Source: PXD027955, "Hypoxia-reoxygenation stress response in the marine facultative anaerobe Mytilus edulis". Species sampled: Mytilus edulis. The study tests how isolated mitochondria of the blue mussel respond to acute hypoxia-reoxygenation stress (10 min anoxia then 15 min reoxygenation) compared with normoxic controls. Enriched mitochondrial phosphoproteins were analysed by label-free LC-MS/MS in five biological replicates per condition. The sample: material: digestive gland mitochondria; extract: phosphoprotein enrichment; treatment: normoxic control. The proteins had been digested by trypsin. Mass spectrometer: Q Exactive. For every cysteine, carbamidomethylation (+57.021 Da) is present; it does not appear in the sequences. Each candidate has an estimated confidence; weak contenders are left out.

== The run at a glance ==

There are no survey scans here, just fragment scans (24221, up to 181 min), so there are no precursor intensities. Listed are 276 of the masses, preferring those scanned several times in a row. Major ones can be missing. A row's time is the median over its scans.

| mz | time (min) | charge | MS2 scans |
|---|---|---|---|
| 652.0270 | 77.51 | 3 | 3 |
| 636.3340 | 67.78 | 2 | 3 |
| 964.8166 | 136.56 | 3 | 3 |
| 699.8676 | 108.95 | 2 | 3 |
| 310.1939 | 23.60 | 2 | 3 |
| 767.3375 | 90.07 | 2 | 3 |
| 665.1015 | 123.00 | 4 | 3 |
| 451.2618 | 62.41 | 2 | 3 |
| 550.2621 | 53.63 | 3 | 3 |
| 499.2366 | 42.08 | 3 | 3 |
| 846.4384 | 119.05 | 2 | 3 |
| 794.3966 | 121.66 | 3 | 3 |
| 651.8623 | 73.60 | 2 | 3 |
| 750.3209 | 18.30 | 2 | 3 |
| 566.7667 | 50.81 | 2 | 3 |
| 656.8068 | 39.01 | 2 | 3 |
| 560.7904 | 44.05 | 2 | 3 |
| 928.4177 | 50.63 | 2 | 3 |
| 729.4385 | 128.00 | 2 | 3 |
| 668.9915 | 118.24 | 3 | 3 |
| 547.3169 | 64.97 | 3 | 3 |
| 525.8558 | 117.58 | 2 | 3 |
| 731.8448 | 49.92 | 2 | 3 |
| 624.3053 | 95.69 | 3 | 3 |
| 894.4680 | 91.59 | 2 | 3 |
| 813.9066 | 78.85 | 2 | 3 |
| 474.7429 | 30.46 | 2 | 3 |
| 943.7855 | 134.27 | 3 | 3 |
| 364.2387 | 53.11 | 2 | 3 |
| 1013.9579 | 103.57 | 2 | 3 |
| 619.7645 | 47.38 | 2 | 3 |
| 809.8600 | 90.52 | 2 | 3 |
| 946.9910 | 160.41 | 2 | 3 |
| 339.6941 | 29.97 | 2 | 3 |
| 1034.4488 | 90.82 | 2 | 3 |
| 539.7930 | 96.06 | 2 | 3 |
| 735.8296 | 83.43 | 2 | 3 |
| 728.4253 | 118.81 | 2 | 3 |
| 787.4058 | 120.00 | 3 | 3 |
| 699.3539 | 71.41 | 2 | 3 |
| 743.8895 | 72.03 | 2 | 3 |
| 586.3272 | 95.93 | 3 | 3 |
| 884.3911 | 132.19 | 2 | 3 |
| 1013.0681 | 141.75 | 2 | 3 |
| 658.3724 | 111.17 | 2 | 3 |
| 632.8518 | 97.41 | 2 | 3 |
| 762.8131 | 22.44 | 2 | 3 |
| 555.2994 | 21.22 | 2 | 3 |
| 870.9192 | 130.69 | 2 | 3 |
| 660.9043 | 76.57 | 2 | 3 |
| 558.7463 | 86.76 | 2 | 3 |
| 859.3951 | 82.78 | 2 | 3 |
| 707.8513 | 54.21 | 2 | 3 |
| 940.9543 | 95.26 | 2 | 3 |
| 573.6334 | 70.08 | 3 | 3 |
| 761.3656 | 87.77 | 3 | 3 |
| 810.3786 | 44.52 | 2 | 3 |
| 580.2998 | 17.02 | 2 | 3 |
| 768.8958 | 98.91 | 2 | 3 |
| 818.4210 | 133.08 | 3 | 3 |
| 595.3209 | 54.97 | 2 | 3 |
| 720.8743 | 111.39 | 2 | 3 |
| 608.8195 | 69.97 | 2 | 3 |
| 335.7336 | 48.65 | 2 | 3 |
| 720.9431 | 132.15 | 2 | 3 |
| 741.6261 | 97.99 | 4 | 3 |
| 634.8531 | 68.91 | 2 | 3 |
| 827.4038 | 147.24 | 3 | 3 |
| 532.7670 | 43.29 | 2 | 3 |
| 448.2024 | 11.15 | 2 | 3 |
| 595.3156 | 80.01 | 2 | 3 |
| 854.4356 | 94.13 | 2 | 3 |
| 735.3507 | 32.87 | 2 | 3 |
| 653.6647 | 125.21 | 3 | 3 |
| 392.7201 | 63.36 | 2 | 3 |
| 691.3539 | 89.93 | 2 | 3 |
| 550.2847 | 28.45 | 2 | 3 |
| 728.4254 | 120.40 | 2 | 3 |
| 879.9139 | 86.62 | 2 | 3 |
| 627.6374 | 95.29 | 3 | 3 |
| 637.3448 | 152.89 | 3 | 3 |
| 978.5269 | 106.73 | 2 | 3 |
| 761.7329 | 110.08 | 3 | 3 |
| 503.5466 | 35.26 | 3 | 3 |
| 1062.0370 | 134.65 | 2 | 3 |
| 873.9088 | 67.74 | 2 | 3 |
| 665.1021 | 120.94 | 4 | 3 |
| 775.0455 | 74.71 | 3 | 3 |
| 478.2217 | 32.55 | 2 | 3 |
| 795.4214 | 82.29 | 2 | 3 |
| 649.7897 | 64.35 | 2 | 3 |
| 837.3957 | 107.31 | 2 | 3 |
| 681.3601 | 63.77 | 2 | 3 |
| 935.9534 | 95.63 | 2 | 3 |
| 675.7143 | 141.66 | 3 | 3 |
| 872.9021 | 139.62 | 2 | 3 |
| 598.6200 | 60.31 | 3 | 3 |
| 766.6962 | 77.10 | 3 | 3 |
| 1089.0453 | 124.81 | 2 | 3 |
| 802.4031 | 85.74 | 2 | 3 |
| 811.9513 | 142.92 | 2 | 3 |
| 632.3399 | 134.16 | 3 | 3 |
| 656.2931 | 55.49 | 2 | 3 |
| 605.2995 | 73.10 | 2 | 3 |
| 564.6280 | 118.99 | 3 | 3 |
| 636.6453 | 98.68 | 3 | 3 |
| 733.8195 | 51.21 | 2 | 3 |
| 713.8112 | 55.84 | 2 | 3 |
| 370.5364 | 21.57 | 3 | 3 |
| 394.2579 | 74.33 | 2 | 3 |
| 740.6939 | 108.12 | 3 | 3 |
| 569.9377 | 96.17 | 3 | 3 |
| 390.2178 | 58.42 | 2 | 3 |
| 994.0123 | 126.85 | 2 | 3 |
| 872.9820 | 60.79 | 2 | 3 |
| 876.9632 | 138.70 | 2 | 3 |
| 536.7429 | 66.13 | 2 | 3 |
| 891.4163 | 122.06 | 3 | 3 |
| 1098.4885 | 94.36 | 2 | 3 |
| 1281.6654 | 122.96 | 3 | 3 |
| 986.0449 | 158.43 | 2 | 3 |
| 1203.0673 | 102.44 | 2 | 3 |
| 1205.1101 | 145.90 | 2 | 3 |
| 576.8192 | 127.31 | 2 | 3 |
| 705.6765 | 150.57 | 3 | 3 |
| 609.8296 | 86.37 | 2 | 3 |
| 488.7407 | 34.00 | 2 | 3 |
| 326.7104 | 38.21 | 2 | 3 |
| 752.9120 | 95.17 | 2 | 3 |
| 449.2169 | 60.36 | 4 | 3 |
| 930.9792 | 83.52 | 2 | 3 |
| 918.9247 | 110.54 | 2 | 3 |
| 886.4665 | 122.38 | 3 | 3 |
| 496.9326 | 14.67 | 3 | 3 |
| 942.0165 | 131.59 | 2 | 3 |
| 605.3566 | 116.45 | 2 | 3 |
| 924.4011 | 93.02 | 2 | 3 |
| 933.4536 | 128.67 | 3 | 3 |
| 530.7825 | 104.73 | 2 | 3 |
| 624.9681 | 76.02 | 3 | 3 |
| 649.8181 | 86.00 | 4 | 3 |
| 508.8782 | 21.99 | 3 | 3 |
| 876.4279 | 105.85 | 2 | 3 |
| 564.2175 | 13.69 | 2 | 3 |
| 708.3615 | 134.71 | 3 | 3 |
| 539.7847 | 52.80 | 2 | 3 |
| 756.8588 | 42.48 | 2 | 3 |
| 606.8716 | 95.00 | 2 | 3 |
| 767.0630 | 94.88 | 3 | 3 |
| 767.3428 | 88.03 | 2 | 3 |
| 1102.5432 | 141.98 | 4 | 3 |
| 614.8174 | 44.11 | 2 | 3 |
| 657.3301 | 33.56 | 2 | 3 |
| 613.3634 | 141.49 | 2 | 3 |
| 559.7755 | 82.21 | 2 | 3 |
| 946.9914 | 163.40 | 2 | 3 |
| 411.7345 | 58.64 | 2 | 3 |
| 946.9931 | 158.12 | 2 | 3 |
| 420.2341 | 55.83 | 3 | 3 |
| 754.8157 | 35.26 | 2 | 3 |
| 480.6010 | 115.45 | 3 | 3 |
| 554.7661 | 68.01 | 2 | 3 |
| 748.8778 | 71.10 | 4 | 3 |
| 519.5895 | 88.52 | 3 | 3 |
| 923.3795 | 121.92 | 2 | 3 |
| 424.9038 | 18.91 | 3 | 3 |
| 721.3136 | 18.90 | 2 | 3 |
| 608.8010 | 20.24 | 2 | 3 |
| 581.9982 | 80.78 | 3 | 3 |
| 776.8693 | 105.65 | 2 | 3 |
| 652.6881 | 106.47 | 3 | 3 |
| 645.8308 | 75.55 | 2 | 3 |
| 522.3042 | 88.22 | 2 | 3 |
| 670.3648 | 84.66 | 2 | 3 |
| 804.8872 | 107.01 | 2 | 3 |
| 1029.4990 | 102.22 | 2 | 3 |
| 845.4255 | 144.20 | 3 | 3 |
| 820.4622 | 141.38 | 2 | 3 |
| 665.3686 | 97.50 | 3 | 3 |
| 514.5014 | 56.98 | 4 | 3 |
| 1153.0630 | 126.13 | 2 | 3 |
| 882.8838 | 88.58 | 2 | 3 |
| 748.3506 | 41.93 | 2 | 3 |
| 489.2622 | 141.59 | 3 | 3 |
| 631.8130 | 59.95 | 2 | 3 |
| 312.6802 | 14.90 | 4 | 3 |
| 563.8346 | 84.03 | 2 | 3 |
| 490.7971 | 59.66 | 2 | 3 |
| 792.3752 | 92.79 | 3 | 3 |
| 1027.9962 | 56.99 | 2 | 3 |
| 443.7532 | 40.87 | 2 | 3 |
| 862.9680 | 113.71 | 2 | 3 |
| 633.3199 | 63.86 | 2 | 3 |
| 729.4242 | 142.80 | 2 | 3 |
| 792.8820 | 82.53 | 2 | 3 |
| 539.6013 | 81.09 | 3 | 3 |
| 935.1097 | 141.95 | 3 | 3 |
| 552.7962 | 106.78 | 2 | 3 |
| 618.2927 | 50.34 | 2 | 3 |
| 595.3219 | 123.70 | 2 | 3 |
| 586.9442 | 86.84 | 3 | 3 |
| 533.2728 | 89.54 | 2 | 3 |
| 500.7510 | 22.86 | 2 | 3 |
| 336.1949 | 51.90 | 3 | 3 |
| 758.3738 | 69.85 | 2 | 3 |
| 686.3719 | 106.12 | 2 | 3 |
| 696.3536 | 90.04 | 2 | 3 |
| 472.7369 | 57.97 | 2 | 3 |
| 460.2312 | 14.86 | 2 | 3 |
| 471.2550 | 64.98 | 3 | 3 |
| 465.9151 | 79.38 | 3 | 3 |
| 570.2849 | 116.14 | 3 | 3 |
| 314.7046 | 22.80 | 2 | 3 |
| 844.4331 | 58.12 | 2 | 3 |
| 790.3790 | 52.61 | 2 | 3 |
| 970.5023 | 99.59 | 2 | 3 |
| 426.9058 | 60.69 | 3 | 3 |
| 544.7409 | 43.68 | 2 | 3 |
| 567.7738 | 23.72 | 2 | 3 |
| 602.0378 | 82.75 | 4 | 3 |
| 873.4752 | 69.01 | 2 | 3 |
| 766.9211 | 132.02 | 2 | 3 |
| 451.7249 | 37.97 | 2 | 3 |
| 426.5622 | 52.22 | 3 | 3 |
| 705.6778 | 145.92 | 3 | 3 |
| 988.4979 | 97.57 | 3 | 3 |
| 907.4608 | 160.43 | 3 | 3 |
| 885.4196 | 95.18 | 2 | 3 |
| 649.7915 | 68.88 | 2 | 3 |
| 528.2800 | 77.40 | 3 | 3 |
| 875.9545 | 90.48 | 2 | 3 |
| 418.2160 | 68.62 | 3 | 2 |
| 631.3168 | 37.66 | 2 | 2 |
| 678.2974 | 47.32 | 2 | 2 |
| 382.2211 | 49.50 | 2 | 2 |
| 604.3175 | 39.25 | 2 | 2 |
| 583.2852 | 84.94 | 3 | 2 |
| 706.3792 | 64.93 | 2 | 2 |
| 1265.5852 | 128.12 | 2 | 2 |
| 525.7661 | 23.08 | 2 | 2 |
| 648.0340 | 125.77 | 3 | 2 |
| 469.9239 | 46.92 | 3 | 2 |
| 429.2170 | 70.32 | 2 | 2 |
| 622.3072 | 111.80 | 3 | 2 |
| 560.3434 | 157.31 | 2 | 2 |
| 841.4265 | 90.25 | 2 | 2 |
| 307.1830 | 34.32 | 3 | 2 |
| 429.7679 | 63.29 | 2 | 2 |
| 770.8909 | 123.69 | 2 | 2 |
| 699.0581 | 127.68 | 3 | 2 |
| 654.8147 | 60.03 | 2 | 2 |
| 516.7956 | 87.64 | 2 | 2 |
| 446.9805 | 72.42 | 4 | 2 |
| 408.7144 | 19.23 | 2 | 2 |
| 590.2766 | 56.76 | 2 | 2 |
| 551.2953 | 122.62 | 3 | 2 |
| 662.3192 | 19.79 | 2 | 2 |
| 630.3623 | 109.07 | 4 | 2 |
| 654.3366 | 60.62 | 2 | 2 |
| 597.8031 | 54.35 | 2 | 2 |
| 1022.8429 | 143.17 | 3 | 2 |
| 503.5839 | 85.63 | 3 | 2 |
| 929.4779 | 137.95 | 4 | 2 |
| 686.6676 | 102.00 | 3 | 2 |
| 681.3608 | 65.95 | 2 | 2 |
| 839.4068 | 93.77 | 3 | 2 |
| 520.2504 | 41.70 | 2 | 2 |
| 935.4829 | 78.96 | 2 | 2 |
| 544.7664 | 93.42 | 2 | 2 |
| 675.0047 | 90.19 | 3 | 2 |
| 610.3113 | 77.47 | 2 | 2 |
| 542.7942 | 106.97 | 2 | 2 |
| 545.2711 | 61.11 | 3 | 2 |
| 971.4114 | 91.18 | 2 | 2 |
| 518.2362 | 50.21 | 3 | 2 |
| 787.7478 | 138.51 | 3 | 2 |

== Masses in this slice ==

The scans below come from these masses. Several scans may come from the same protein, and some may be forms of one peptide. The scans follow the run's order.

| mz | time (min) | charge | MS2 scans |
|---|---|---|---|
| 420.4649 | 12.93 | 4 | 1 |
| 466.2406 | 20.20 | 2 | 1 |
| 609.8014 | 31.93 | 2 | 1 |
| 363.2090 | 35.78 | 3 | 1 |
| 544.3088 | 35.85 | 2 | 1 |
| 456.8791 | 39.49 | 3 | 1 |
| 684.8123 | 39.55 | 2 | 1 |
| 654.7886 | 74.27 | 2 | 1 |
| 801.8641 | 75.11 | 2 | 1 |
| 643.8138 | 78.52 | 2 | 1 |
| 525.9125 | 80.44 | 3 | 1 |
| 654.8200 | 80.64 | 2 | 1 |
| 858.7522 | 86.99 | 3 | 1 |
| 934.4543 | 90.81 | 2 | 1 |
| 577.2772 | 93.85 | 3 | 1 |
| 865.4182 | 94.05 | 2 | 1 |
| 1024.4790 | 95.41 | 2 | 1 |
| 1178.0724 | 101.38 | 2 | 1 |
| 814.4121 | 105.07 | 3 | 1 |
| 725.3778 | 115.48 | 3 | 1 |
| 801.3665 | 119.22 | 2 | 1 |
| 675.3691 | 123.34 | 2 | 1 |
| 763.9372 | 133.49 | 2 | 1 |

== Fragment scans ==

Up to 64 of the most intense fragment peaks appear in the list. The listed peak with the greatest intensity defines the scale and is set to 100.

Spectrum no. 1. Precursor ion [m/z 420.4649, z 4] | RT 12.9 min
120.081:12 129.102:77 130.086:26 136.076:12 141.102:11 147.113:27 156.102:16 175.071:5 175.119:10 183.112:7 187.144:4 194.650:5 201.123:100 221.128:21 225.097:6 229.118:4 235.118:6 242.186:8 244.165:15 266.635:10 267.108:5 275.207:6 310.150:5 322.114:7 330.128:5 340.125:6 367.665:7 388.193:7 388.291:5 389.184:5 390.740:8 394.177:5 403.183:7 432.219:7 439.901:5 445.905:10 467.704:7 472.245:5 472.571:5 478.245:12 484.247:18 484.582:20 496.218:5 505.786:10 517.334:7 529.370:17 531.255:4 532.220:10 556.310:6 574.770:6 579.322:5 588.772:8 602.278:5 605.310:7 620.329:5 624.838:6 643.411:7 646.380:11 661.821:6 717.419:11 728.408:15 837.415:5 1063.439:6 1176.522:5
Proposed peptides:
1. DIDSHKEHAEELKK, confident
Interpreted peaks: y1-H2O (129.102); y1-NH3 (130.086); y1 (147.113); y3(2+) (194.650); a2 (201.123); b2 (229.118); y2 (275.207); internal DSH-H2O (322.114); internal AEE (330.128); internal DSH (340.125); y3 (388.291); y11(3+) (445.905); y12(3+) (484.247); y12(3+)+i (484.582); y4 (517.334); y9(2+) (556.310); y10(2+) (624.838); y5 (646.380); y6 (717.419)

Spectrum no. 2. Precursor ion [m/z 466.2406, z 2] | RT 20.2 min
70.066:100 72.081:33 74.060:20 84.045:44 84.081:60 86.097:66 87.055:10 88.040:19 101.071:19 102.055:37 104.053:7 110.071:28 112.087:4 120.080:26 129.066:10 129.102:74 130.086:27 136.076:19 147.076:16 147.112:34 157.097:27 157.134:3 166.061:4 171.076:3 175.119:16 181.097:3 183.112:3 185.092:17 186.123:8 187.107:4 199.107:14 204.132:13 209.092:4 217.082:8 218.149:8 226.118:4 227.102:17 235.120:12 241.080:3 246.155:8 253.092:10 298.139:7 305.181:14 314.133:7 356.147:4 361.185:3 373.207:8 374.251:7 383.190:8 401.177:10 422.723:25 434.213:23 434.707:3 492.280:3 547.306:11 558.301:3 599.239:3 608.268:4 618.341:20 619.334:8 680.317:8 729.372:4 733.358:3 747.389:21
Proposed peptides:
1. SPEAIESAK, confident
Interpreted peaks: imm P (70.066); imm E-H2O (84.045); imm K-NH3 (84.081); imm L/I (86.097); imm E (102.055); y1-H2O (129.102); y1-NH3 (130.086); y1 (147.112); a2 (157.097); b2 (185.092); y2 (218.149); internal PEA (298.139); y3 (305.181); b3 (314.133); y8(2+) (422.723); y5 (547.306); y6 (618.341); y7-H2O (729.372); y7 (747.389)

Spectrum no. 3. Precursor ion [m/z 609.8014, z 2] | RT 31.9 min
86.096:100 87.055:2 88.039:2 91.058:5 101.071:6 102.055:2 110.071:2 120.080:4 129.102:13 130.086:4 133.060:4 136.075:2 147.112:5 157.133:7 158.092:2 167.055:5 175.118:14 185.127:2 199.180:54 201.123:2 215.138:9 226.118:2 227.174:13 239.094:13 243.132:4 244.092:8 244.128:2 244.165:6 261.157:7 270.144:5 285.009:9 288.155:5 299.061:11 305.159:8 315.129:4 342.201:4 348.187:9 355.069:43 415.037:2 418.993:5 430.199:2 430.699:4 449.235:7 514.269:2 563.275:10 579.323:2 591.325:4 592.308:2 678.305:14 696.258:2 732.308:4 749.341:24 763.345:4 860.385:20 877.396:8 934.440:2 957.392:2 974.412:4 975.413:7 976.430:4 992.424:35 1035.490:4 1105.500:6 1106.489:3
Proposed peptides:
1. LLDQADNTSNK, confident
Interpreted peaks: imm L/I (86.096); imm N (87.055); imm D (88.039); imm Q (101.071); y1-H2O (129.102); y1-NH3 (130.086); y1 (147.112); a2 (199.180); b2 (227.174); internal DQ (244.092); y2-NH3 (244.128); y2 (261.157); internal DQA (315.129); b3 (342.201); y3 (348.187); y8-H2O(2+) (430.199); y4 (449.235); y5 (563.275); y6 (678.305); y7-NH3 (732.308); y7 (749.341); y8 (877.396); y9-H2O (974.412); y9 (992.424); y10 (1105.500)

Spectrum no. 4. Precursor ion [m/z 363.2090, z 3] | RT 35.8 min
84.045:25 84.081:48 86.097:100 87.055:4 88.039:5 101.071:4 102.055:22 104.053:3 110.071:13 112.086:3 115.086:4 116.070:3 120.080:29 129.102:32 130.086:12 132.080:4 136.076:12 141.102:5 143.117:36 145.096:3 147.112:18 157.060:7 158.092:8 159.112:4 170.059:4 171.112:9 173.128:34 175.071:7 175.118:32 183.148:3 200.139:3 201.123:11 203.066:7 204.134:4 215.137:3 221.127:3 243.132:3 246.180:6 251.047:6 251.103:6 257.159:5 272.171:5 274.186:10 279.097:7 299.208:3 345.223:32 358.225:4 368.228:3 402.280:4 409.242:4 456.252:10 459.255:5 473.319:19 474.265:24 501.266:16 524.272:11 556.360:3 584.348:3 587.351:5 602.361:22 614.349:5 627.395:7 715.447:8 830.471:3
Proposed peptides:
1. KAVSDLEAVR, fairly confident
Interpreted peaks: imm E-H2O (84.045); imm K-NH3 (84.081); imm L/I (86.097); imm D (88.039); imm E (102.055); imm R-NH3 (112.086); b3-H2O(2+) (141.102); y1-NH3 (158.092); y1 (175.118); b2 (200.139); y2-NH3 (257.159); y2 (274.186); b3 (299.208); y3 (345.223); b4-H2O (368.228); y4-H2O (456.252); y4 (474.265); b5 (501.266); y5 (587.351); b6 (614.349)

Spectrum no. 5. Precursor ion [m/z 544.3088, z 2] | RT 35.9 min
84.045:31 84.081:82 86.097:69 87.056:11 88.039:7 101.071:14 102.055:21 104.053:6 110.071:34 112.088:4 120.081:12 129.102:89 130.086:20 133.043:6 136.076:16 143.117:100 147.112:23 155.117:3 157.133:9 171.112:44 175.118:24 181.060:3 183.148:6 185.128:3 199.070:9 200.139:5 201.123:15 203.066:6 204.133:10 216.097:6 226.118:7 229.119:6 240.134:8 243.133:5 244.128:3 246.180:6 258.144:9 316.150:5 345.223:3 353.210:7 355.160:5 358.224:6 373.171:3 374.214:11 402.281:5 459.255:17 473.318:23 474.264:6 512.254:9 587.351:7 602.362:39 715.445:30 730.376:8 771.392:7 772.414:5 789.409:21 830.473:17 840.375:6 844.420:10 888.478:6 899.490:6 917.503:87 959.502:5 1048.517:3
Proposed peptides:
1. AVSDLEAVRK, confident
Interpreted peaks: imm E-H2O (84.045); imm K-NH3 (84.081); imm L/I (86.097); imm D (88.039); imm E (102.055); imm R-NH3 (112.088); y1-H2O (129.102); y1-NH3 (130.086); a2 (143.117); y1 (147.112); b2 (171.112); internal DL-CO (201.123); internal SD (203.066); internal DL (229.119); b3-H2O (240.134); internal LE (243.133); b3 (258.144); internal SDL (316.150); b4-H2O (355.160); y6(2+) (358.224); b4 (373.171); y3 (402.281); y8(2+) (459.255); y4 (473.318); y5 (602.362); y6 (715.445); y7 (830.473); y8-H2O (899.490); y8 (917.503)

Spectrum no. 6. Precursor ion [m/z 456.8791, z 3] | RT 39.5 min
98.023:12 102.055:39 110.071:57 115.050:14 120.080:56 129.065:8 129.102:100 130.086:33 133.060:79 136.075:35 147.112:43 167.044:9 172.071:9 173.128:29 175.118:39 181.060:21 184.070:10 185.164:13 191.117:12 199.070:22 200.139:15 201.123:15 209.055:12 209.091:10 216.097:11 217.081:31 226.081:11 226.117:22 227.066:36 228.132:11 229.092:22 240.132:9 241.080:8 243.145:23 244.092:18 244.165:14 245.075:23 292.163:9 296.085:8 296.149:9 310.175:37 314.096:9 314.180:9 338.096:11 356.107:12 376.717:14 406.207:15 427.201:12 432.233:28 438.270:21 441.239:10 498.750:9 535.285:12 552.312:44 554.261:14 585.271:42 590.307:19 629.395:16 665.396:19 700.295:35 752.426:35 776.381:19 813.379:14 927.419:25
Proposed peptides:
1. DQEDESLNKYK, confident
Interpreted peaks: imm E (102.055); y1-H2O (129.102); y1-NH3 (130.086); imm Y (136.075); y1 (147.112); a2 (216.097); b2-H2O (226.081); b2-NH3 (227.066); b2 (244.092); y2-H2O (292.163); y2 (310.175); b3-NH3 (356.107); y6(2+) (376.717); internal NKY (406.207); y7-H2O(2+) (432.233); y3 (438.270); y7(2+) (441.239); y8(2+) (498.750); y4-NH3 (535.285); y4 (552.312); y5 (665.396); y6 (752.426)

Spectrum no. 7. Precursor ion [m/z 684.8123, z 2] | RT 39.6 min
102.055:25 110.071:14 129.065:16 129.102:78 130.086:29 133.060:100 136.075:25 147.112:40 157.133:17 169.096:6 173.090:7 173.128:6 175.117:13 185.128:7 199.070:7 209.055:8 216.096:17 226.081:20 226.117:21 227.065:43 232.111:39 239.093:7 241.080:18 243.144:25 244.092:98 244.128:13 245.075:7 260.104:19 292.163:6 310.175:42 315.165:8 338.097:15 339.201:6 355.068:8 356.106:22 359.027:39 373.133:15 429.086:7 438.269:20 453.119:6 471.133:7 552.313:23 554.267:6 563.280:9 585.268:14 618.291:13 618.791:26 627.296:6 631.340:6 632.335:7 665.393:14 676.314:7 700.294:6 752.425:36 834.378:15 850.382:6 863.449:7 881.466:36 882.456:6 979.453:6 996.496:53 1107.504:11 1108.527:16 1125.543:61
Same neutral mass as scan 6, at another charge and at about the same time. The peaks in common include scan 6's b2, y1, y2, y3, y4, y5 and y6.
Proposed peptides:
1. DQEDESLNKYK, fairly confident
Interpreted peaks: imm E (102.055); y1-H2O (129.102); y1-NH3 (130.086); imm Y (136.075); y1 (147.112); a2 (216.096); b2-H2O (226.081); b2-NH3 (227.065); internal NK (243.144); b2 (244.092); internal ED (245.075); y2-H2O (292.163); y2 (310.175); internal SLN (315.165); b3-NH3 (356.106); b3 (373.133); y3 (438.269); b4-NH3 (471.133); y4 (552.313); y9-H2O(2+) (554.267); y10-H2O(2+) (618.291); y10-NH3(2+) (618.791); y10(2+) (627.296); y5 (665.393); y6 (752.425); y7-H2O (863.449); y7 (881.466); y8 (996.496); y9 (1125.543)

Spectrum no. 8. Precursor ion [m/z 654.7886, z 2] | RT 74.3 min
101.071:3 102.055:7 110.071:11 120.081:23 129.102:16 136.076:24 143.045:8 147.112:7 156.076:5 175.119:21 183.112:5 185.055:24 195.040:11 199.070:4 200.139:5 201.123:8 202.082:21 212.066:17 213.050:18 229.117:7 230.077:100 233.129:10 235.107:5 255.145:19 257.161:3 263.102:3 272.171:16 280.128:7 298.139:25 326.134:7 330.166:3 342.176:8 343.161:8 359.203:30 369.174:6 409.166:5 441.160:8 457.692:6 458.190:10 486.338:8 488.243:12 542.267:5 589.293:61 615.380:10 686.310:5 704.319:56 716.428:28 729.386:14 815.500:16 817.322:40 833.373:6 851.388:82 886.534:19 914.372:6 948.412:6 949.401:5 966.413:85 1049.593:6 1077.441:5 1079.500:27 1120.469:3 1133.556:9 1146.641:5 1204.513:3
Proposed peptides:
1. DNLDFDTESPR, confident
Interpreted peaks: imm E (102.055); imm F (120.081); y1 (175.119); internal LD-CO (201.123); a2 (202.082); b2-H2O (212.066); b2-NH3 (213.050); internal LD (229.117); b2 (230.077); internal DF-CO (235.107); y2-NH3 (255.145); internal DF (263.102); y2 (272.171); b3-NH3 (326.134); y3-NH3 (342.176); b3 (343.161); y3 (359.203); b4-NH3 (441.160); b4 (458.190); y4 (488.243); y5 (589.293); y6-H2O (686.310); y6 (704.319); y7-H2O (833.373); y7 (851.388); y8-H2O (948.412); y8 (966.413); y9 (1079.500)
Likely also present: RPSSNCDPYAVTEVIVR (3+), giving y4 (486.338); b5 (542.267); y5 (615.380); y6 (716.428); y7 (815.500); b7 (817.322); y8 (886.534); b8 (914.372); y9 (1049.593); b9 (1077.441)

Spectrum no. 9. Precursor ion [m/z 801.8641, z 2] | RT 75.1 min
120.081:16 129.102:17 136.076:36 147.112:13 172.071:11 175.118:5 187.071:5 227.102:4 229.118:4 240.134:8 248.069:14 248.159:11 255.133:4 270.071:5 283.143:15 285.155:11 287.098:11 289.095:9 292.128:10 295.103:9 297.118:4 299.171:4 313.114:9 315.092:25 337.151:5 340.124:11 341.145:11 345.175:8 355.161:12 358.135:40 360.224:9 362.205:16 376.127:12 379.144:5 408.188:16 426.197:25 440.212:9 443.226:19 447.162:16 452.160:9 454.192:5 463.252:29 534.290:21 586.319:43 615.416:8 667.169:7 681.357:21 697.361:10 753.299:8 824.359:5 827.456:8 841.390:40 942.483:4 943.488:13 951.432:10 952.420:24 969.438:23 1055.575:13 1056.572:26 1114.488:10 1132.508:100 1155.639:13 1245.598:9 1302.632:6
Proposed peptides:
1. ADNGIYQCFATNTK, confident
Interpreted peaks: imm F (120.081); y1-H2O (129.102); imm Y (136.076); y1 (147.112); internal NG (172.071); b2 (187.071); y2 (248.159); internal NGI (285.155); internal DNG (287.098); internal QC (289.095); internal YQ (292.128); b4-H2O (340.124); y3-NH3 (345.175); b4 (358.135); y3 (362.205); internal CFA (379.144); internal YQC (452.160); b5-NH3 (454.192); y4 (463.252); y5 (534.290); y6 (681.357); y7-NH3 (824.359); y7 (841.390); y8-H2O (951.432); y8-NH3 (952.420); y8 (969.438); y9-H2O (1114.488); y9 (1132.508); y10 (1245.598); y11 (1302.632)

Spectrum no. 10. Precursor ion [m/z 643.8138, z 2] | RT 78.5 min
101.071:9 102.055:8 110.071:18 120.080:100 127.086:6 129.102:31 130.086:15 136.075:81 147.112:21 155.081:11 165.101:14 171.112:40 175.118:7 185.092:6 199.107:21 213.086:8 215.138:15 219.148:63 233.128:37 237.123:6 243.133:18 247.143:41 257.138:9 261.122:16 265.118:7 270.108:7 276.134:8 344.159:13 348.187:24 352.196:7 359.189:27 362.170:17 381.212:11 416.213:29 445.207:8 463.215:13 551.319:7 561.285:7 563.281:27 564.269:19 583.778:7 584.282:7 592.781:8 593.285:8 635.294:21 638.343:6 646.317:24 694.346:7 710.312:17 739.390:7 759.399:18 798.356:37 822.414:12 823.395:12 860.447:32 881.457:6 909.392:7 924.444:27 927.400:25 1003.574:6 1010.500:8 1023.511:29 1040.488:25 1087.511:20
Proposed peptides:
1. FVIEYATDGSGK, confident
Interpreted peaks: imm E (102.055); imm F (120.080); y1-H2O (129.102); y1-NH3 (130.086); imm Y (136.075); y1 (147.112); internal IE-CO (215.138); a2 (219.148); internal IE (243.133); b2 (247.143); y4 (348.187); y5-H2O (445.207); y5 (463.215); y11-H2O(2+) (561.285); y6 (564.269); y7 (635.294); y8 (798.356); y9-H2O (909.392); y9 (927.400); y10 (1040.488)
Likely also present: TPYTIM(ox)FGPDK (2+), giving b2 (199.107); y3 (359.189); b3 (362.170); y4 (416.213); y5 (563.281); y6 (710.312); y7 (823.395); y8 (924.444); y9 (1087.511)

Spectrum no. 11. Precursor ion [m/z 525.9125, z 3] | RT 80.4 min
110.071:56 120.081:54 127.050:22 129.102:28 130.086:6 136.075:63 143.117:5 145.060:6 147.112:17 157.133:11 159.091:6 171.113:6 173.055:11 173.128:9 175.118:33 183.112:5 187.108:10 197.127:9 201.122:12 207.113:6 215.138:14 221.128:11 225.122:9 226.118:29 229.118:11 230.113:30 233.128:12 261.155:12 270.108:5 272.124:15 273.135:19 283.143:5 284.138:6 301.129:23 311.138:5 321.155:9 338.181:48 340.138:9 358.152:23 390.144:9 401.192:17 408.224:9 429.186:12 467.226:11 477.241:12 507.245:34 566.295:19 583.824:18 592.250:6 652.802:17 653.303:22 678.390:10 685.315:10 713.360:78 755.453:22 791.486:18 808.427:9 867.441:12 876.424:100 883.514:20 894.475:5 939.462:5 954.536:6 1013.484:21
Proposed peptides:
1. GDVAGYHYFVEYR, confident
Interpreted peaks: imm H (110.071); imm F (120.081); imm Y (136.075); internal VA-CO (143.117); a2 (145.060); internal VA (171.113); b2 (173.055); y1 (175.118); internal VE-CO (201.122); internal VE (229.118); b3 (272.124); internal YH-CO (273.135); internal YF-CO (283.143); internal YH (301.129); internal YF (311.138); y2-NH3 (321.155); y2 (338.181); internal GYH (358.152); internal AGYH (429.186); y3 (467.226); y7(2+) (507.245); y4 (566.295); y10(2+) (652.802); y10(2+)+i (653.303); y5 (713.360); y6 (876.424); y7 (1013.484)

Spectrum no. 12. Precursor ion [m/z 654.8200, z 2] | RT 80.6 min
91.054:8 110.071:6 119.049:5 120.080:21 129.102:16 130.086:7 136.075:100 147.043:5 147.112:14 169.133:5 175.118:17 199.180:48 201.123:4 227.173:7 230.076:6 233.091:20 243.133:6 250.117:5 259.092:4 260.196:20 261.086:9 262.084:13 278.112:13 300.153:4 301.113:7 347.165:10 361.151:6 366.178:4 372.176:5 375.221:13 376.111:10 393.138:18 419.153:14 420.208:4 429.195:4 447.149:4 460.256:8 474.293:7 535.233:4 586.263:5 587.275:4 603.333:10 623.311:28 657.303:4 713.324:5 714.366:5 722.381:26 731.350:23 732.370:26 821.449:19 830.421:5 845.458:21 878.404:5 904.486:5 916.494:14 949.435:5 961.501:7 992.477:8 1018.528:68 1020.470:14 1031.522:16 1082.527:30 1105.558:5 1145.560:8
Proposed peptides:
1. YNDALEEVDLK, confident
Interpreted peaks: y1-H2O (129.102); y1-NH3 (130.086); imm Y (136.075); y1 (147.112); a2 (250.117); y2 (260.196); b2-NH3 (261.086); b2 (278.112); internal DAL (300.153); internal NDA (301.113); internal LEE (372.176); y3 (375.221); b3-NH3 (376.111); b3 (393.138); internal DALE (429.195); b4-NH3 (447.149); y4 (474.293); y5 (603.333); y6-H2O (714.366); y6 (732.370); y7 (845.458); y8 (916.494); y9 (1031.522); y10 (1145.560)

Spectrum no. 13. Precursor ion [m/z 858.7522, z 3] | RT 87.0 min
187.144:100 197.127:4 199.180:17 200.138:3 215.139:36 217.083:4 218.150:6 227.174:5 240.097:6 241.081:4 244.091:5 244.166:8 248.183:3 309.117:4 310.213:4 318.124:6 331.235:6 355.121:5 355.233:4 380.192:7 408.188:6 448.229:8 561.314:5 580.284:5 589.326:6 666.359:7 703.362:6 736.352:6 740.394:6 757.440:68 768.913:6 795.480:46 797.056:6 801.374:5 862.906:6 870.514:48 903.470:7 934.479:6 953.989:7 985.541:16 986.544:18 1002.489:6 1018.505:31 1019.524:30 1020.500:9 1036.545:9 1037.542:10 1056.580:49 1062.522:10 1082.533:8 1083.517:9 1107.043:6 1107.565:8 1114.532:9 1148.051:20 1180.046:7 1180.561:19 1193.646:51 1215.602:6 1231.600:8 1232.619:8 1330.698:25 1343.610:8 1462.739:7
Proposed peptides:
1. TIMGSNSEYIM(ox)HHADIPVIICR with an M+1 precursor, leaning
2. TIM(ox)GSNSEYIMHHADIPVIICR with an M+1 precursor, doubtful
Positional isomers that this scan does not fully resolve.
Interpreted peaks, taking the likeliest candidate: a2 (187.144); b2-H2O (197.127); internal II-CO (199.180); b2 (215.139); internal II (227.174); internal IPV (310.213); y2-NH3 (318.124); y3 (448.229); y4 (561.314); y6-NH3 (740.394); y6 (757.440); y7 (870.514); y8 (985.541); y8+i (986.544); y9 (1056.580); y19-CH4SO(2+) (1082.533); y19(2+) (1114.532); y20-CH4SO(2+) (1148.051); y20(2+) (1180.046); y10 (1193.646); y11 (1330.698)

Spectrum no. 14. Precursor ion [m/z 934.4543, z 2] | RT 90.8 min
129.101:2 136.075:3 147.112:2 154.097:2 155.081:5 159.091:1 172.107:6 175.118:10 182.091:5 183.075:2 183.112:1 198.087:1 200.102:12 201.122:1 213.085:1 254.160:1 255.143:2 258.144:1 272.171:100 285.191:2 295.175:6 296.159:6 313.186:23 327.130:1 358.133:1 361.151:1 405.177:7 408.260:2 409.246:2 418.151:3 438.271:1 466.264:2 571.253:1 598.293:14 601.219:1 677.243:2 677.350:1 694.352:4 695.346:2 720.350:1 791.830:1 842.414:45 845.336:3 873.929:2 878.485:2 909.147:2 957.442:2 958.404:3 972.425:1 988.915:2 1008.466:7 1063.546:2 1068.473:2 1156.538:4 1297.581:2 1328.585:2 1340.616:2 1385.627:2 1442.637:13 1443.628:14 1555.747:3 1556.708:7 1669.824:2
Proposed peptides:
1. QALLGGGDAQDPFPNDPR, confident
Interpreted peaks: a2 (172.107); y1 (175.118); b2-H2O (182.091); b2-NH3 (183.075); b2 (200.102); internal DP (213.085); y2-H2O (254.160); y2-NH3 (255.143); y2 (272.171); a3 (285.191); b3-H2O (295.175); b3-NH3 (296.159); b3 (313.186); internal PND (327.130); b4-H2O (408.260); b4-NH3 (409.246); b5-NH3 (466.264); internal PFPND (571.253); y5 (598.293); b8-H2O (694.352); y7 (842.414); y8 (957.442); b11-H2O (1008.466); y9-NH3 (1068.473); y10 (1156.538); y12 (1328.585); y14 (1442.637); y14+i (1443.628)

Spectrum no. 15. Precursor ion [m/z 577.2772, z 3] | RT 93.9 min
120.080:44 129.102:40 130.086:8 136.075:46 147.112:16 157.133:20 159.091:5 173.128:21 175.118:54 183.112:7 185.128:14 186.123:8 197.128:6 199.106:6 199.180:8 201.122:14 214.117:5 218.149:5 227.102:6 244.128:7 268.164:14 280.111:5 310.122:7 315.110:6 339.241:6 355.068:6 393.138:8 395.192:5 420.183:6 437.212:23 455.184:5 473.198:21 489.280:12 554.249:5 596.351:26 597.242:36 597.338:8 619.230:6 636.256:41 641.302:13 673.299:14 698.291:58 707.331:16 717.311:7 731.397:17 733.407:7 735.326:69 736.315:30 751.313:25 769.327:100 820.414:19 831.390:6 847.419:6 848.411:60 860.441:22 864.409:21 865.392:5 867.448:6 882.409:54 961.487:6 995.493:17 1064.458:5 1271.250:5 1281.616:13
Proposed peptides:
1. KDNDYVIIATCFDR, confident
Interpreted peaks: imm F (120.080); imm Y (136.075); internal IA-CO (157.133); y1 (175.118); internal IA (185.128); b2-NH3 (227.102); b2 (244.128); b5-NH3(2+) (310.122); internal NDY (393.138); y3-NH3 (420.183); y3 (437.212); b4-H2O (455.184); b4 (473.198); y4 (597.242); b5-NH3 (619.230); b5 (636.256); y5 (698.291); a6 (707.331); b6-H2O (717.311); b6 (735.326); y6-H2O (751.313); y6 (769.327); a7 (820.414); b7-NH3 (831.390); b7 (848.411); y7 (882.409); b8 (961.487); y8 (995.493)

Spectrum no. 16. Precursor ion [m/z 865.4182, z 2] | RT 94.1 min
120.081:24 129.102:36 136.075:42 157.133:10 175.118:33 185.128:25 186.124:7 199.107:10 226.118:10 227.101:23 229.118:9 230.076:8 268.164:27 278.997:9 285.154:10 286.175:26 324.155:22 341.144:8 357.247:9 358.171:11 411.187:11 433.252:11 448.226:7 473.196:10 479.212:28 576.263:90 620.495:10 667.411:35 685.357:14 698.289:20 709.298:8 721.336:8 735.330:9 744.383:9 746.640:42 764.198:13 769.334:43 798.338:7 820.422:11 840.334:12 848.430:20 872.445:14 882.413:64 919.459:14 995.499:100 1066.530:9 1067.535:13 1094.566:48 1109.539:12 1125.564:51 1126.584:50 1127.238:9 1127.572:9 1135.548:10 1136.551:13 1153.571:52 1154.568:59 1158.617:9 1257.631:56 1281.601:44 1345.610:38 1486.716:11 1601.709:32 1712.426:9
The same neutral mass as scan 15, at another charge and at about the same time. Recurring here: that scan's b4, b6, b7, y1, y5, y6, y7 and y8.
Proposed peptides:
1. KDNDYVIIATCFDR, confident
Interpreted peaks: imm F (120.081); imm Y (136.075); y1 (175.118); b2-H2O (226.118); b2-NH3 (227.101); internal IAT-H2O (268.164); internal IAT (286.175); b3-NH3 (341.144); b3 (358.171); b4 (473.196); y5 (698.289); b6 (735.330); y6 (769.334); a7 (820.422); b7 (848.430); y7 (882.413); y8 (995.499); y9 (1094.566); y10 (1257.631); y12 (1486.716); y13 (1601.709)

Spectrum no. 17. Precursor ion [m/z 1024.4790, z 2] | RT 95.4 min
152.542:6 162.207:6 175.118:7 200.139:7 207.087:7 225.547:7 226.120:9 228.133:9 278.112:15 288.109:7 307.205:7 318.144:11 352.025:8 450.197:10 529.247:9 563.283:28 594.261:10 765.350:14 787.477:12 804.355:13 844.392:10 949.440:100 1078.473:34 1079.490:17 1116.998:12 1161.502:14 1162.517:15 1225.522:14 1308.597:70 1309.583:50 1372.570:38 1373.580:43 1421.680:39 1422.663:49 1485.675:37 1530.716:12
Proposed peptides:
1. ATYNIIFM(ox)EPSPEGGSYR, fairly confident
Interpreted peaks: y1 (175.118); b3-H2O (318.144); b4 (450.197); b5 (563.283); y7 (765.350); y9 (949.440); y10 (1078.473); y11 (1225.522); y12 (1372.570); y12+i (1373.580); y13 (1485.675)

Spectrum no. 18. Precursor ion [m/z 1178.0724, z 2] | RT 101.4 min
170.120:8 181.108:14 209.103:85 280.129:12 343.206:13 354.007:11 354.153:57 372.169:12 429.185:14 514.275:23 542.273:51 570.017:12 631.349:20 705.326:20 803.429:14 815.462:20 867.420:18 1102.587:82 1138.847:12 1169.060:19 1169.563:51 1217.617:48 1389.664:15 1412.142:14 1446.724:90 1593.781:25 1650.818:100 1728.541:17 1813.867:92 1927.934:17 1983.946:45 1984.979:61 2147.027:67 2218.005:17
Proposed peptides:
1. HAYGIYGFGTADSAELASQLQR, confident
Interpreted peaks: a2 (181.108); b2 (209.103); b3-H2O (354.153); b3 (372.169); b4 (429.185); a5 (514.275); b5 (542.273); y5 (631.349); b6 (705.326); y7 (815.462); y10 (1102.587); prec-H2O(2+) (1169.060); prec-NH3(2+) (1169.563); y11 (1217.617); y14 (1446.724); y15 (1593.781); y16 (1650.818); y17 (1813.867); y19 (1983.946); y20 (2147.027)

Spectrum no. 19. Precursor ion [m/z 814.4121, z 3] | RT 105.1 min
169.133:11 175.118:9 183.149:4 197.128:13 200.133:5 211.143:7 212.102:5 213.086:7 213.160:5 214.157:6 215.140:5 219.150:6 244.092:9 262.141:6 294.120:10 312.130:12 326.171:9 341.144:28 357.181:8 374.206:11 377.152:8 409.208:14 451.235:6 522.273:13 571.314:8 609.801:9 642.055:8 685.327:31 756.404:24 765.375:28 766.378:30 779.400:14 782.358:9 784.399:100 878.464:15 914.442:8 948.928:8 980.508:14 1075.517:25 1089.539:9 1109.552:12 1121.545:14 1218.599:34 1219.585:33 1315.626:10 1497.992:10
Proposed peptides:
1. SSHPIYVPVENPDQINEIFDK, fairly confident
Interpreted peaks: internal VP-CO (169.133); internal PI-CO (183.149); internal VP (197.128); internal PI (211.143); internal NP (212.102); internal PD (213.086); internal EN (244.092); y2 (262.141); b3-H2O (294.120); b3 (312.130); y5(2+) (326.171); internal ENP (341.144); internal PIY (374.206); y3 (409.208); b5 (522.273); y10(2+) (609.801); b6 (685.327); a7 (756.404); y6 (765.375); b7-H2O (766.378); b7 (784.399); y7 (878.464); b9 (980.508); b10 (1109.552); y9 (1121.545); y10 (1218.599); y11-NH3 (1315.626)

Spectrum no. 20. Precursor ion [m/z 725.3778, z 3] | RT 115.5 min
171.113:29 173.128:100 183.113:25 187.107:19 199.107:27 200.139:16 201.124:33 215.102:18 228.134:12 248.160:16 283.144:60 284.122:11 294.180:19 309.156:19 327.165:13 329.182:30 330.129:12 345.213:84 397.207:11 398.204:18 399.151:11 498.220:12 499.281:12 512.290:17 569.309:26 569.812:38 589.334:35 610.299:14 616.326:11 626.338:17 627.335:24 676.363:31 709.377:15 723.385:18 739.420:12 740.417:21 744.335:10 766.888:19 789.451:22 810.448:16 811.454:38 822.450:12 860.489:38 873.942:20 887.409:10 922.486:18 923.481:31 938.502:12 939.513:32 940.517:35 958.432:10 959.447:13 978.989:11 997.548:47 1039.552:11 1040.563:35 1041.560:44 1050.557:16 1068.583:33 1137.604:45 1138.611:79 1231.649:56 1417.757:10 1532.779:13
Proposed peptides:
1. SLQVDVDSVYAHALSPFPTK, confident
Interpreted peaks: internal PT-CO (171.113); a2 (173.128); b2-H2O (183.113); internal SV (187.107); internal PT (199.107); internal QV-CO (200.139); b2 (201.124); internal VD (215.102); internal QV (228.134); y2 (248.160); b3 (329.182); internal DVD (330.129); y3 (345.213); y9(2+) (499.281); y5 (589.334); y11(2+) (616.326); y6 (676.363); y13(2+) (709.377); y14(2+) (766.888); y7 (789.451); y8 (860.489); y16(2+) (873.942); y17(2+) (923.481); y18-NH3(2+) (978.989); y9 (997.548); y10 (1068.583); y11 (1231.649); y13 (1417.757); y14 (1532.779)

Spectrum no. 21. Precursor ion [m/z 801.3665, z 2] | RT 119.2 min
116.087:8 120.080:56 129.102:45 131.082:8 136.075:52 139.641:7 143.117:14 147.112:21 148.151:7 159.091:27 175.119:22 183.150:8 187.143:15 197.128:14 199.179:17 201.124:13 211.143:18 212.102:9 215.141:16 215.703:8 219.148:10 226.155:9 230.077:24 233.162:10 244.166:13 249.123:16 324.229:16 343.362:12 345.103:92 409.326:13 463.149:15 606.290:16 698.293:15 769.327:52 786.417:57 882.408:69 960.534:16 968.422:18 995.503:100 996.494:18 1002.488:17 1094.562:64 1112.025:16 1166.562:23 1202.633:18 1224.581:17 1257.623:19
Against scan 15, this peptide measures about 128.09 Da lighter. The peaks in common include that scan's y1, y5, y6, y7 and y8. Moved by the same mass: scan 15's b4 to 345.103 (b3 here).
Proposed peptides:
1. DNDYVIIATCFDR, confident
Interpreted peaks: imm F (120.080); imm Y (136.075); y1 (175.119); b2 (230.077); b3 (345.103); y5 (698.293); y6 (769.327); y7 (882.408); y8 (995.503); y9 (1094.562); y10 (1257.623)

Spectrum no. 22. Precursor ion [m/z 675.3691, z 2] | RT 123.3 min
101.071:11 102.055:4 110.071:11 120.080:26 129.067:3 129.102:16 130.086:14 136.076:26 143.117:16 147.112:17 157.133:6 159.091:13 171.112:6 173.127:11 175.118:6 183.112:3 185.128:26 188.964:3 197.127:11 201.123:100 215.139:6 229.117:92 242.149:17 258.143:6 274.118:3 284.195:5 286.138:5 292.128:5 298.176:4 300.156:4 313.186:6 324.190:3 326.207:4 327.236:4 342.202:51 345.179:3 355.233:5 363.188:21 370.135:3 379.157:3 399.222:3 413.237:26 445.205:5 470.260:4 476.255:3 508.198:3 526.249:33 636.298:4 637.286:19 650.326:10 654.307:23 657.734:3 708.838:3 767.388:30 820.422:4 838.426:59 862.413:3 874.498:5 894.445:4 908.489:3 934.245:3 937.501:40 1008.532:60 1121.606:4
Proposed peptides:
1. DLIAVAIQYSEK, confident
Interpreted peaks: imm Q (101.071); imm E (102.055); y1-H2O (129.102); y1-NH3 (130.086); imm Y (136.076); internal AV-CO (143.117); y1 (147.112); internal IA-CO (157.133); internal AV (171.112); internal IA (185.128); a2 (201.123); b2 (229.117); internal IQ (242.149); y2-H2O (258.143); internal IAV (284.195); internal QY (292.128); internal AIQ (313.186); b3-H2O (324.190); b3 (342.202); y3-H2O (345.179); internal IAVA (355.233); y3 (363.188); internal QYS (379.157); b4 (413.237); internal QYSE (508.198); y4 (526.249); y5-H2O (636.298); y5-NH3 (637.286); y5 (654.307); y6 (767.388); y7-H2O (820.422); y7 (838.426); y8 (937.501); y9 (1008.532); y10 (1121.606)

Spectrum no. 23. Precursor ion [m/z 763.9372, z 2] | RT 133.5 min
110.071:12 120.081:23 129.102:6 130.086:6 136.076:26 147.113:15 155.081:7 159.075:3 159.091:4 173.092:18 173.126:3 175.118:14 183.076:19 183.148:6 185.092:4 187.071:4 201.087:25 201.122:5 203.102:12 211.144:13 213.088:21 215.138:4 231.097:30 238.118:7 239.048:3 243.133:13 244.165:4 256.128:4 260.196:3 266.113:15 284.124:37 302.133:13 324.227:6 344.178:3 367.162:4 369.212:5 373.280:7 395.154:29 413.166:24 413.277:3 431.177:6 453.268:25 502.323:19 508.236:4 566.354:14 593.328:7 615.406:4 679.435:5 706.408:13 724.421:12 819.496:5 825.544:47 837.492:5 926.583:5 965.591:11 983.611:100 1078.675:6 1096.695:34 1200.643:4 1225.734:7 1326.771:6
Proposed peptides:
1. EATEIGTPLIELLK, confident
Interpreted peaks: y1-H2O (129.102); y1-NH3 (130.086); y1 (147.113); internal GT (159.075); a2 (173.092); b2-H2O (183.076); internal PL-CO (183.148); b2 (201.087); internal TE-CO (203.102); internal PL (211.144); internal TE-H2O (213.088); internal EI-CO (215.138); internal TE (231.097); internal GTP-H2O (238.118); internal EI (243.133); internal GTP (256.128); y2 (260.196); b3-H2O (284.124); b3 (302.133); internal PLI (324.227); internal TEI (344.178); internal IGTP (369.212); y3 (373.280); b4-H2O (413.166); y7(2+) (413.277); b4 (431.177); internal PLIE (453.268); y4 (502.323); internal PLIEL (566.354); y5 (615.406); internal PLIELL (679.435); y7 (825.544); y8 (926.583); y9-H2O (965.591); y9 (983.611); y10-H2O (1078.675); y10 (1096.695); y11 (1225.734)

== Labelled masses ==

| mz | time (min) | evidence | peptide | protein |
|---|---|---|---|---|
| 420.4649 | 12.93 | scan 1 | DIDSHKEHAEELKK | UspA domain-containing protein (A0A8S3SU36) |
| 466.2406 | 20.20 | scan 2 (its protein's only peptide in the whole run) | SPEAIESAK | IPO9 (A0A8S3TUW0) (rests on one peptide) |
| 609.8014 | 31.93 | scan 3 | LLDQADNTSNK | Endoplasmic reticulum transmembrane protein (A0A8S3S1G2) |
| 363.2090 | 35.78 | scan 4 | KAVSDLEAVR | Endoplasmic reticulum transmembrane protein (A0A8S3S1G2) |
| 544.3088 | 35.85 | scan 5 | AVSDLEAVRK | Endoplasmic reticulum transmembrane protein (A0A8S3S1G2) |
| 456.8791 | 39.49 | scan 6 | DQEDESLNKYK | ARHGDI (A0A8S3VBZ6) |
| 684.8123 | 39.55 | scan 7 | DQEDESLNKYK | ARHGDI (A0A8S3VBZ6) |
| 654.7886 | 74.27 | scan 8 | DNLDFDTESPR | NRCAM (A0A8S3VCR4) |
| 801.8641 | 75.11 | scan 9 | ADNGIYQCFATNTK | NRCAM (A0A8S3VCR4) |
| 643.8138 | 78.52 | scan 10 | FVIEYATDGSGK | Fascin (A0A8S3TBM3) |
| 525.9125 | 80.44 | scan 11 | GDVAGYHYFVEYR | NRCAM (A0A8S3VCR4) |
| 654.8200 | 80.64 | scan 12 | YNDALEEVDLK | Endoplasmic reticulum transmembrane protein (A0A8S3S1G2) |
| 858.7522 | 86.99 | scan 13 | TIMGSNSEYIM(ox)HHADIPVIICR with an M+1 precursor (site uncertain) | UspA domain-containing protein (A0A8S3SU36) |
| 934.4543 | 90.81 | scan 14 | QALLGGGDAQDPFPNDPR | ARHGDI (A0A8S3VBZ6) |
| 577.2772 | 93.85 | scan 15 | KDNDYVIIATCFDR | UspA domain-containing protein (A0A8S3SU36) |
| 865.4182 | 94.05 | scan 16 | KDNDYVIIATCFDR | UspA domain-containing protein (A0A8S3SU36) |
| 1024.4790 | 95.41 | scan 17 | ATYNIIFM(ox)EPSPEGGSYR | Fascin (A0A8S3TBM3) |
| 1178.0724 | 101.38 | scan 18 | HAYGIYGFGTADSAELASQLQR | UspA domain-containing protein (A0A8S3SU36) |
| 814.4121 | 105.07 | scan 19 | SSHPIYVPVENPDQINEIFDK | Aminopeptidase Ey,Puromycin-sensitive aminopeptidase-like protein,Aminopeptidase N (A0A8S3PQB5) |
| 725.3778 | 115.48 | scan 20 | SLQVDVDSVYAHALSPFPTK | Dolichyl-diphosphooligosaccharide--protein glycosyltransferase subunit 1 (A0A8S3SIM7) |
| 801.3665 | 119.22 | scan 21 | DNDYVIIATCFDR | UspA domain-containing protein (A0A8S3SU36) |
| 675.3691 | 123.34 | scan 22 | DLIAVAIQYSEK | Dolichyl-diphosphooligosaccharide--protein glycosyltransferase subunit 1 (A0A8S3SIM7) |
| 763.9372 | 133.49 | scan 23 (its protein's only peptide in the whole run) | EATEIGTPLIELLK | Small ribosomal subunit protein mS29 (A0A8S3SQE5) (rests on one peptide) |

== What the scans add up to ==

- Scans 1, 13, 15, 16, 18 and 21: 5 peptides of UspA domain-containing protein (MEDL_33617, A0A8S3SU36). These scans cover residues 32-81 and 165-186 of its 205 residues.
- Scans 3, 4, 5 and 12: 4 peptides of Endoplasmic reticulum transmembrane protein (MEDL_29477, A0A8S3S1G2). These scans cover residues 54-64, 131-141 and 174-184 of its 215 residues.
- Scans 6, 7 and 14: 2 peptides of ARHGDI (MEDL_63988, A0A8S3VBZ6). These scans cover residues 38-66 of its 235 residues.
- Scans 8, 9 and 11: 3 peptides of NRCAM (MEDL_64353, A0A8S3VCR4). These scans cover residues 147-157, 175-188 and 1136-1148 of its 1271 residues.
- Scans 10 and 17: 2 peptides of Fascin (MEDL_43946, A0A8S3TBM3). These scans cover residues 93-104 and 415-432 of its 502 residues.
- Scans 20 and 22: 2 peptides of Dolichyl-diphosphooligosaccharide--protein glycosyltransferase subunit 1 (MEDL_34984, A0A8S3SIM7). These scans cover residues 26-45 and 415-426 of its 462 residues.